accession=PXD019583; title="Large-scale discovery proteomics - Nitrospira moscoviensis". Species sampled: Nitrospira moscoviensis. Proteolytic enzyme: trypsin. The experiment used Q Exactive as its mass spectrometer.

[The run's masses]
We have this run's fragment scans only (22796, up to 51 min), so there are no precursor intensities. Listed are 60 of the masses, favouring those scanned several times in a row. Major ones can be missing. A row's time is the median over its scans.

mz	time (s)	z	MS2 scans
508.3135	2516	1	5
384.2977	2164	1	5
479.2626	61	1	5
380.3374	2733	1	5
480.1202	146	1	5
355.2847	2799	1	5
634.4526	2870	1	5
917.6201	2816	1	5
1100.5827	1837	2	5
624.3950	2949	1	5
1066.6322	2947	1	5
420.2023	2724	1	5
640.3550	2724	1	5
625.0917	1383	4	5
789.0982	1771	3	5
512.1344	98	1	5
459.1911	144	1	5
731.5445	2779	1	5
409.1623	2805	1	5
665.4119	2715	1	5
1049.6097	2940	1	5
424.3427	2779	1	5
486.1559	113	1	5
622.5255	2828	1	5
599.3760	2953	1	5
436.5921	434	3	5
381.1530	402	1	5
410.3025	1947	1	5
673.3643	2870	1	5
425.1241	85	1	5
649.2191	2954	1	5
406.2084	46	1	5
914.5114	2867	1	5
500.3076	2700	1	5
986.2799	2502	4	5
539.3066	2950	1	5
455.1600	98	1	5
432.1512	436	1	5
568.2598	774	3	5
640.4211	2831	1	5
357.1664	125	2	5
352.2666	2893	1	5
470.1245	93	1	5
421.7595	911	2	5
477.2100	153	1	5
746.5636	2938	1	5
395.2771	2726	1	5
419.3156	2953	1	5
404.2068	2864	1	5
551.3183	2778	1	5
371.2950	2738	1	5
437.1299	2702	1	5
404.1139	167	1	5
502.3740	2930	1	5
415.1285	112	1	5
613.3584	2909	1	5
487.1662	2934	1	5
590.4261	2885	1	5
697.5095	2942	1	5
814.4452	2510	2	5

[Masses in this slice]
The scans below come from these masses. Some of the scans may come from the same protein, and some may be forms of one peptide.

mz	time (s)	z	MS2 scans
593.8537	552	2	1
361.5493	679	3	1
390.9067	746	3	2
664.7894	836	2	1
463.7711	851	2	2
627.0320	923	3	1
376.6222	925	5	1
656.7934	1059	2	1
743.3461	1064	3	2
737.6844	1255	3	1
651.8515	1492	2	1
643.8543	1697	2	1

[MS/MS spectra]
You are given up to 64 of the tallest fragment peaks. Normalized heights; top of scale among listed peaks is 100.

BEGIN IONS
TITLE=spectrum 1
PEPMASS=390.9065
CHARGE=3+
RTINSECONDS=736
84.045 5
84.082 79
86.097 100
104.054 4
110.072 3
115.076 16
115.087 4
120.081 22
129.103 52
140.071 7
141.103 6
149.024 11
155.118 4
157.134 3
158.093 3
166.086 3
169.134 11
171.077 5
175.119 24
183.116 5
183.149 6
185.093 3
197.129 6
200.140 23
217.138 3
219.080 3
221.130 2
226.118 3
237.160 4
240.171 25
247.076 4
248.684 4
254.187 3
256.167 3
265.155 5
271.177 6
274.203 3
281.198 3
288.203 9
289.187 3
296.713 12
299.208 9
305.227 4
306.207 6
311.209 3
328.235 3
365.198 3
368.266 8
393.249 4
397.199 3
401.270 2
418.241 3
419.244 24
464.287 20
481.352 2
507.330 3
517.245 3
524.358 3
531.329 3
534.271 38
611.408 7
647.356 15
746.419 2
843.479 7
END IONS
Possible sequences:
- KAKPVIDMIR: high, 99%
From: Large ribosomal subunit protein uL22 (rplV, A0A0K2G9U8)
Marked peaks: 175.119 y1, 288.203 y2, 419.244 y3, 534.271 y4, 647.356 y5, 746.419 y6, 843.479 y7, 200.140 b2, 328.235 b3, 524.358 b5, 158.093 y1-NH3, 271.177 y2-NH3, 517.245 y4-NH3, 183.116 b2-NH3, 311.209 b3-NH3, 507.330 b5-NH3, 169.134 PV-CO internal, 197.129 PV internal, 219.080 DM-CO internal, 247.076 DM internal, 84.082 immonium K-NH3, 86.097 immonium L/I, 104.054 immonium M

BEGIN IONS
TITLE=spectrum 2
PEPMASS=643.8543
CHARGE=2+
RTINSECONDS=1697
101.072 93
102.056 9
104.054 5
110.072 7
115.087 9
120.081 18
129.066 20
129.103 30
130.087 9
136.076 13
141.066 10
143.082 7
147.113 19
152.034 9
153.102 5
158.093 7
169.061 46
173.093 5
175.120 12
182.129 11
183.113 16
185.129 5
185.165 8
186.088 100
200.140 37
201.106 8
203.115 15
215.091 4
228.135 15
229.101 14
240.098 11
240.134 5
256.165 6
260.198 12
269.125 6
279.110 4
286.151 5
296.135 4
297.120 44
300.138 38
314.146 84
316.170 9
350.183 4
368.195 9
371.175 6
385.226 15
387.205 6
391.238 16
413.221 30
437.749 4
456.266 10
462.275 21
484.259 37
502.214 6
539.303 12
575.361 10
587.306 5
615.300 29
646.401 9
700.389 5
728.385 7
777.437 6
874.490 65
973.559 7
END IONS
Possible sequences:
- GQQVPMALAMLK: high, 99%
From: Large ribosomal subunit protein uL22 (rplV, A0A0K2G9U8)
Marked peaks: 147.113 y1, 260.198 y2, 391.238 y3, 462.275 y4, 575.361 y5, 646.401 y6, 777.437 y7, 874.490 y8, 437.749 y8++, 973.559 y9, 186.088 b2, 314.146 b3, 129.103 y1-H2O, 130.087 y1-NH3, 169.061 b2-NH3, 296.135 b3-H2O, 297.120 b3-NH3, 158.093 a2, 286.151 a3, 185.129 AL internal, 200.140 QV-CO internal, 201.106 PM-CO internal, 228.135 QV internal, 229.101 PM internal, 256.165 ALA internal, 300.138 PMA internal, 316.170 MAL internal, 387.205 MALA internal, 413.221 PMAL internal, 484.259 PMALA internal, 615.300 PMALAM internal, 101.072 immonium Q, 104.054 immonium M

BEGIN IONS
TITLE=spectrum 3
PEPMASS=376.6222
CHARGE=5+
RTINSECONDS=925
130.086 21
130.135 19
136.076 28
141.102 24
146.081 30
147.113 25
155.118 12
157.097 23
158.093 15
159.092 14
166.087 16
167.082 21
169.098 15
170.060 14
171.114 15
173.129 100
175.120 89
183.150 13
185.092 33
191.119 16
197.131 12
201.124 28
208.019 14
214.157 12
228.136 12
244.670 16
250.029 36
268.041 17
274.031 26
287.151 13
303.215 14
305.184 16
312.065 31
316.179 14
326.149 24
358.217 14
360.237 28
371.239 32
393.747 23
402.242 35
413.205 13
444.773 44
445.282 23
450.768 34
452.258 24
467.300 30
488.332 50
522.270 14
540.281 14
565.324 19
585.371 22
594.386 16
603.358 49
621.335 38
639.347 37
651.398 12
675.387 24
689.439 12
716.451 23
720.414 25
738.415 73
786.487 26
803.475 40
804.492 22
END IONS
Possible sequences:
- TSHITVVVAAPSLDGKRK: high, 99%
From: Large ribosomal subunit protein uL22 (rplV, A0A0K2G9U8)
Marked peaks: 147.113 y1, 303.215 y2, 488.332 y4, 244.670 y4++, 603.358 y5, 716.451 y6, 803.475 y7, 402.242 y7++, 450.768 y8++, 326.149 b3, 540.281 b5, 639.347 b6, 738.415 b7, 130.086 y1-NH3, 522.270 b5-H2O, 621.335 b6-H2O, 720.414 b7-H2O, 413.205 PSLD internal

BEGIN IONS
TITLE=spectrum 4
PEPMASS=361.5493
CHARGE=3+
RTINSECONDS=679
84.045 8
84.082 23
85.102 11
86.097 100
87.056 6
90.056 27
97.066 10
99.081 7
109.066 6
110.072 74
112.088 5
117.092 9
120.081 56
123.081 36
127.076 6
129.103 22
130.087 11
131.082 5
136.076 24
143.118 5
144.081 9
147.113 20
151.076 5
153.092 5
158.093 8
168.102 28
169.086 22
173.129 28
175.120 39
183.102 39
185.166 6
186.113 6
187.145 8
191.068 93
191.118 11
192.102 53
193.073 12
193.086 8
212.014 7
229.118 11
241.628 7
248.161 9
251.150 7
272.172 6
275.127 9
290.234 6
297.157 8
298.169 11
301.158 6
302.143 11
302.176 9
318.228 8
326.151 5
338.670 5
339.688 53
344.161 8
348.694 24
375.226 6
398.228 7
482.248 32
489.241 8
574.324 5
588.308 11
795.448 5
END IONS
Possible sequences:
- RTSHITVVVA: fairly high, 95%
From: Large ribosomal subunit protein uL22 (rplV, A0A0K2G9U8)
Marked peaks: 90.056 y1, 482.248 b4, 241.628 b4++, 298.169 b5++, 348.694 b6++, 795.448 b7, 398.228 b7++, 339.688 b6-H2O++, 86.097 immonium L/I, 110.072 immonium H, 112.088 immonium R-NH3

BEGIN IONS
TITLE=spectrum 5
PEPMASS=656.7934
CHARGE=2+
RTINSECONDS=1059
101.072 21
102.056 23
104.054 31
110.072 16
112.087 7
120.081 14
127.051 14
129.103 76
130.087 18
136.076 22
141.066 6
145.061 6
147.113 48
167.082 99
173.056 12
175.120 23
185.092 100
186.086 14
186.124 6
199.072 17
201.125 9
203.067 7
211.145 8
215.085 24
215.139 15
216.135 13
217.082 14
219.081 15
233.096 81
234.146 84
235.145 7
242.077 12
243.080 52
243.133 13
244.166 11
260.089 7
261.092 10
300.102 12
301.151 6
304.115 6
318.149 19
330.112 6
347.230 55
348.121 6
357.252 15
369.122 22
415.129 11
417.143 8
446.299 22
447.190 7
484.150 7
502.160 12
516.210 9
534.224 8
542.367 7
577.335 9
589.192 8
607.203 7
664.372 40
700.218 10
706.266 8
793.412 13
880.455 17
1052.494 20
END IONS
Possible sequences:
- EMGDSESMVISK: high, 99%
From: Large ribosomal subunit protein uL22 (rplV, A0A0K2G9U8)
Marked peaks: 147.113 y1, 234.146 y2, 347.230 y3, 446.299 y4, 577.335 y5, 664.372 y6, 793.412 y7, 880.455 y8, 1052.494 y10, 261.092 b2, 129.103 y1-H2O, 130.087 y1-NH3, 216.135 y2-H2O, 243.080 b2-H2O, 300.102 b3-H2O, 415.129 b4-H2O, 502.160 b5-H2O, 102.056 a1, 233.096 a2, 145.061 GD-CO internal, 173.056 GD internal, 199.072 SE-H2O internal, 201.125 IS internal, 203.067 DS internal, 217.082 SE internal, 219.081 SM internal, 242.077 GDS-H2O internal, 260.089 GDS internal, 304.115 SES internal, 318.149 SMV internal, 330.112 ESM-H2O internal, 348.121 ESM internal, 447.190 ESMV internal, 104.054 immonium M

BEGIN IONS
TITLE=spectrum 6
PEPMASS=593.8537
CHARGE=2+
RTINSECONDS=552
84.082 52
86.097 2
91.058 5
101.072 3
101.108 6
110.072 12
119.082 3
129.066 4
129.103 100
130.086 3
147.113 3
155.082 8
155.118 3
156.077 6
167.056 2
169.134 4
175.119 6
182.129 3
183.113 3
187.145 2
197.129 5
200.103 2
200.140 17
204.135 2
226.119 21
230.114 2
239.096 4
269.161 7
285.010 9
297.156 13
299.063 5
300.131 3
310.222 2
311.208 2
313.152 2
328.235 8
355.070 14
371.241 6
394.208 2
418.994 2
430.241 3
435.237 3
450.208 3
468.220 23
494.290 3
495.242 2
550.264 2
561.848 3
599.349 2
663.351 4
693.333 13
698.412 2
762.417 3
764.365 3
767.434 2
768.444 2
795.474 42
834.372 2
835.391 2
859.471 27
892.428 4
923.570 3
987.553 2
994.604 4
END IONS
Relative to scan 1, the neutral mass is about 16.00 Da heavier. Shared peaks include scan 1's b2, b3 and y1. Moved by the same mass: scan 1's y3 to 435.237, y4 to 550.264, y5 to 663.351, y6 to 762.417, y7 to 859.471.
Possible sequences:
- KAKPVIDM(+15.99)IR: high, 99%
From: Large ribosomal subunit protein uL22 (rplV, A0A0K2G9U8)
Marked peaks: 175.119 y1, 435.237 y3, 550.264 y4, 663.351 y5, 762.417 y6, 859.471 y7, 430.241 y7++, 494.290 y8++, 200.140 b2, 328.235 b3, 371.241 y3-CH4SO, 599.349 y5-CH4SO, 795.474 y7-CH4SO, 923.570 y8-CH4SO, 994.604 y9-CH4SO, 182.129 b2-H2O, 183.113 b2-NH3, 310.222 b3-H2O, 311.208 b3-NH3, 101.108 a1, 84.082 immonium K-NH3, 86.097 immonium L/I
Probable co-eluting peptide: AGAPGAAPQPAGSH, 2+, precursor 594.79. Ions: 129.066 b2, 156.077 y1, 200.103 b3, 297.156 b4, 300.131 y3, 468.220 y5, 693.333 y7, 764.365 y8, 892.428 y10

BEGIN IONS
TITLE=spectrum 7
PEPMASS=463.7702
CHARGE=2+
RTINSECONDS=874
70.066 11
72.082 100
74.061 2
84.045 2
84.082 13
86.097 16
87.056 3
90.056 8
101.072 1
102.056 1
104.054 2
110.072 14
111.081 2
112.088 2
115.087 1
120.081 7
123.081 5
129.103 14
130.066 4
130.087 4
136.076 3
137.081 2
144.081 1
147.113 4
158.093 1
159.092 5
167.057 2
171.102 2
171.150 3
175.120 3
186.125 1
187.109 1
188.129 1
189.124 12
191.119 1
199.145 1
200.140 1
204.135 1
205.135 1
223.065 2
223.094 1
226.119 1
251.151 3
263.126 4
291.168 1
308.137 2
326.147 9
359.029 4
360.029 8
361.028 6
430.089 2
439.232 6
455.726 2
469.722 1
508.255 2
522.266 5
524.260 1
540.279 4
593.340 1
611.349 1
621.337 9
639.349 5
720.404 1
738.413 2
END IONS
Compared with scan 4, this peptide measures about 156.10 Da lighter. Recurring here: that scan's y1. Shifted by that mass: scan 4's b4 to 326.147 (b3 here), b7 to 639.349 (b6 here).
Possible sequences:
- TSHITVVVA: high, 99%
From: Large ribosomal subunit protein uL22 (rplV, A0A0K2G9U8)
Marked peaks: 90.056 y1, 189.124 y2, 326.147 b3, 439.232 b4, 540.279 b5, 639.349 b6, 738.413 b7, 308.137 b3-H2O, 522.266 b5-H2O, 621.337 b6-H2O, 720.404 b7-H2O, 74.061 a1, 611.349 a6, 171.150 VV-CO internal, 199.145 VV internal, 251.151 HI internal, 72.082 immonium V, 86.097 immonium L/I, 110.072 immonium H

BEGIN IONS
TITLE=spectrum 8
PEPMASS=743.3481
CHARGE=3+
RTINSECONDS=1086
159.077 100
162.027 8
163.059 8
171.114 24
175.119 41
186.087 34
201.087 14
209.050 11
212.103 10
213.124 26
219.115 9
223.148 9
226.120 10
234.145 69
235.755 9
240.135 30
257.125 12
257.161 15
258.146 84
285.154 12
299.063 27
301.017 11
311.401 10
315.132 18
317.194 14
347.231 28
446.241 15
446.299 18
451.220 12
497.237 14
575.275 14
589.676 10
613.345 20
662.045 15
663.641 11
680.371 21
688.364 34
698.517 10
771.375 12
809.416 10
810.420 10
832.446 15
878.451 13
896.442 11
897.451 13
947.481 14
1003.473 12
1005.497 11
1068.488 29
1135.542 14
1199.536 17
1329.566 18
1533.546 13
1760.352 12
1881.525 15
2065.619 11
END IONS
Possible sequences:
- SAVANAEQKEMGDSESM(+15.99)VISK picked at isotope +1: high, 98%
From: Large ribosomal subunit protein uL22 (rplV, A0A0K2G9U8)
Marked peaks: 234.145 y2, 347.231 y3, 446.299 y4, 680.371 y6, 809.416 y7, 896.442 y8, 1068.488 y10, 1199.536 y11, 159.077 b2, 258.146 b3, 771.375 b8, 832.446 y8-CH4SO, 1135.542 y11-CH4SO, 240.135 b3-H2O, 497.237 b6-NH3, 171.114 AV internal, 186.087 AN internal, 201.087 AE internal, 257.125 ANA internal, 257.161 QK internal, 315.132 NAE internal, 810.420 y7 isotope, 897.451 y8 isotope

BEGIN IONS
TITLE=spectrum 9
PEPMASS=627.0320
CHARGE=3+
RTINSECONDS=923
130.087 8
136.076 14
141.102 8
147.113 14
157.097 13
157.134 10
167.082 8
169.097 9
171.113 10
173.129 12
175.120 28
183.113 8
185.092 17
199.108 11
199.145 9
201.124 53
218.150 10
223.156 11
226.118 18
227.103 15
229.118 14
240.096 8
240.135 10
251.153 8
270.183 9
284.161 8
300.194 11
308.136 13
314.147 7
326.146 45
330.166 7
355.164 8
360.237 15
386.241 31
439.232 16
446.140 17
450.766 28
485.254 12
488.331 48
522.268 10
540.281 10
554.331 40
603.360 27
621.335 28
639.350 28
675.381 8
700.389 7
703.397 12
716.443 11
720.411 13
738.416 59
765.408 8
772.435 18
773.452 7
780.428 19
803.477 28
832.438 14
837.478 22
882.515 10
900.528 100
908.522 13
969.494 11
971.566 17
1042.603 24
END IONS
Same neutral mass as scan 3, at another charge and at about the same time. Recurring here: scan 3's b6, b7, y1, y4, y5, y6, y7 and y8++.
Possible sequences:
- TSHITVVVAAPSLDGKRK: high, 99%
From: Large ribosomal subunit protein uL22 (rplV, A0A0K2G9U8)
Marked peaks: 147.113 y1, 488.331 y4, 603.360 y5, 716.443 y6, 803.477 y7, 900.528 y8, 450.766 y8++, 971.566 y9, 1042.603 y10, 326.146 b3, 439.232 b4, 540.281 b5, 639.350 b6, 738.416 b7, 837.478 b8, 908.522 b9, 130.087 y1-NH3, 882.515 y8-H2O, 308.136 b3-H2O, 522.268 b5-H2O, 621.335 b6-H2O, 720.411 b7-H2O, 780.428 b16-NH3++, 141.102 AP-CO internal, 157.097 PS-CO internal, 167.082 PS-H2O internal, 169.097 AP internal, 171.113 VA internal, 173.129 TV-CO internal, 183.113 TV-H2O internal, 185.092 PS internal, 199.145 VV internal, 201.124 TV internal, 223.156 HI-CO internal, 229.118 LD internal, 240.135 AAP internal, 251.153 HI internal, 270.183 VVA internal, 300.194 TVV internal

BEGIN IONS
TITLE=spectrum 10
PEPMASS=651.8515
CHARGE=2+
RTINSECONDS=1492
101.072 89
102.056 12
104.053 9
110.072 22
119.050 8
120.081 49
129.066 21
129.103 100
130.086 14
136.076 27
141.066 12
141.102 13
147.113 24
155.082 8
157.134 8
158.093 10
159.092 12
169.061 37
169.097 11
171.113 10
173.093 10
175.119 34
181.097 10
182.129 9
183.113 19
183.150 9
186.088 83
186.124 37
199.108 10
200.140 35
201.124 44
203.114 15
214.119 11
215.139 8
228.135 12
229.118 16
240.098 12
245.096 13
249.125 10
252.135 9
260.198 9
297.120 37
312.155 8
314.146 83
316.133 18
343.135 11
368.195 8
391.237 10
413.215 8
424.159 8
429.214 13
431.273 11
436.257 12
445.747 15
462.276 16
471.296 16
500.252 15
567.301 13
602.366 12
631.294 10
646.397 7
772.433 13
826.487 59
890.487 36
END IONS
Against scan 2, the neutral mass is about 15.99 Da heavier. Recurring here: that scan's b2, b3, y1, y2, y3, y4 and y6. Shifted by that mass, divided by the ion's charge: that scan's y8 to 890.487, y8++ to 445.747.
Possible sequences:
- GQQVPM(+15.99)ALAMLK: high, 99%
From: Large ribosomal subunit protein uL22 (rplV, A0A0K2G9U8)
Marked peaks: 147.113 y1, 260.198 y2, 391.237 y3, 462.276 y4, 646.397 y6, 890.487 y8, 445.747 y8++, 186.088 b2, 314.146 b3, 413.215 b4, 129.103 y1-H2O, 130.086 y1-NH3, 826.487 y8-CH4SO, 169.061 b2-NH3, 297.120 b3-NH3, 158.093 a2, 316.133 PM(+15.99)A internal, 500.252 PM(+15.99)ALA internal, 631.294 PM(+15.99)ALAM internal, 101.072 immonium Q, 104.053 immonium M

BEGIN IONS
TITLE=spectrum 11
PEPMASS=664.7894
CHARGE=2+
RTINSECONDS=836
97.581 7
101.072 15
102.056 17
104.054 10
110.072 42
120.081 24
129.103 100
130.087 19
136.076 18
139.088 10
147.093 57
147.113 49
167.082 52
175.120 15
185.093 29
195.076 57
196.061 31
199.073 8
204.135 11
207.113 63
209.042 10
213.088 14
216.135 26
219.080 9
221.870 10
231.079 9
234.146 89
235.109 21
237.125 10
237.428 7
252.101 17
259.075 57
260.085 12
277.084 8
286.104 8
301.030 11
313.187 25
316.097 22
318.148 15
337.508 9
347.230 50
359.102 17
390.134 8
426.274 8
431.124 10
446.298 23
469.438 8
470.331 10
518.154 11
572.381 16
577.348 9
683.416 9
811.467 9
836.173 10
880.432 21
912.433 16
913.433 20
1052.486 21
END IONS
Against scan 5, this peptide measures about 15.99 Da heavier. The peaks in common include scan 5's y1, y2, y3, y4, y5 and y10. Moved by the same mass: that scan's b2 to 277.084.
Possible sequences:
- EM(+15.99)GDSESMVISK: high, 99%
From: Large ribosomal subunit protein uL22 (rplV, A0A0K2G9U8)
Marked peaks: 147.113 y1, 234.146 y2, 347.230 y3, 446.298 y4, 577.348 y5, 880.432 y8, 1052.486 y10, 277.084 b2, 129.103 y1-H2O, 130.087 y1-NH3, 216.135 y2-H2O, 213.088 b2-CH4SO, 259.075 b2-H2O, 316.097 b3-H2O, 431.124 b4-H2O, 518.154 b5-H2O, 102.056 a1, 318.148 SMV internal, 104.054 immonium M

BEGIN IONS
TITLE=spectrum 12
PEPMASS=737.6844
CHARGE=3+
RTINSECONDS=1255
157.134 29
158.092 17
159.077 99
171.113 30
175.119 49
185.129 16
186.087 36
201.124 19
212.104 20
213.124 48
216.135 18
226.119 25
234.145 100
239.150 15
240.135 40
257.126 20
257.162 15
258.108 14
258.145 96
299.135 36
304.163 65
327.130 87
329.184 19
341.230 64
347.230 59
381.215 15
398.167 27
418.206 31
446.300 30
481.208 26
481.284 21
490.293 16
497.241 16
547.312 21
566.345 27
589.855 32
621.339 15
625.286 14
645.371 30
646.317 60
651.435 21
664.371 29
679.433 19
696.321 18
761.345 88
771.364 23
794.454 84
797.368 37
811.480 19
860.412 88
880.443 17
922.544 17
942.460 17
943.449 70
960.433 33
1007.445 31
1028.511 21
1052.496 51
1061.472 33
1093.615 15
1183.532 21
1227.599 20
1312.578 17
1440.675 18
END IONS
Compared with scan 5, this peptide measures about 898.46 Da heavier. The peaks in common include scan 5's y2, y3, y4, y6, y8 and y10.
Possible sequences:
- SAVANAEQKEMGDSESMVISK: high, 99%
From: Large ribosomal subunit protein uL22 (rplV, A0A0K2G9U8)
Marked peaks: 234.145 y2, 347.230 y3, 446.300 y4, 664.371 y6, 880.443 y8, 1052.496 y10, 1183.532 y11, 1312.578 y12, 1440.675 y13, 159.077 b2, 258.145 b3, 329.184 b4, 771.364 b8, 1028.511 b10, 216.135 y2-H2O, 240.135 b3-H2O, 497.241 b6-NH3, 257.126 ANA internal
Probable co-eluting peptide: ALRPQIDKGNIM(+15.99)VDLNNER, 3+, precursor 738.06. Ions: 175.119 y1, 185.129 b2, 304.163 y2, 341.230 b3, 418.206 y3, 566.345 b5, 794.454 b7, 922.544 b8, 1093.615 b10

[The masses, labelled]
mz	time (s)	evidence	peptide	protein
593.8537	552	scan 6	KAKPVIDM(+15.99)IR	rplV
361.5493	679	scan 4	RTSHITVVVA	rplV
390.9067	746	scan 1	KAKPVIDMIR	rplV
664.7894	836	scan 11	EM(+15.99)GDSESMVISK	rplV
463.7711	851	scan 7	TSHITVVVA	rplV
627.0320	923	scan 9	TSHITVVVAAPSLDGKRK	rplV
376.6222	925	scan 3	TSHITVVVAAPSLDGKRK	rplV
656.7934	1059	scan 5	EMGDSESMVISK	rplV
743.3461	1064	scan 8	SAVANAEQKEMGDSESM(+15.99)VISK picked at isotope +1	rplV
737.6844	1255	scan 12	SAVANAEQKEMGDSESMVISK	rplV
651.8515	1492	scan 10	GQQVPM(+15.99)ALAMLK	rplV
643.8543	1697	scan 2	GQQVPMALAMLK	rplV

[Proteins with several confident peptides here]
- Scans 1, 2, 3, 4, 5, 6, 7, 8, 9, 10, 11 and 12: 7 peptides of Large ribosomal subunit protein uL22 (rplV, A0A0K2G9U8). These scans cover residues 17-38, 54-74 and 100-118 of its 118 residues.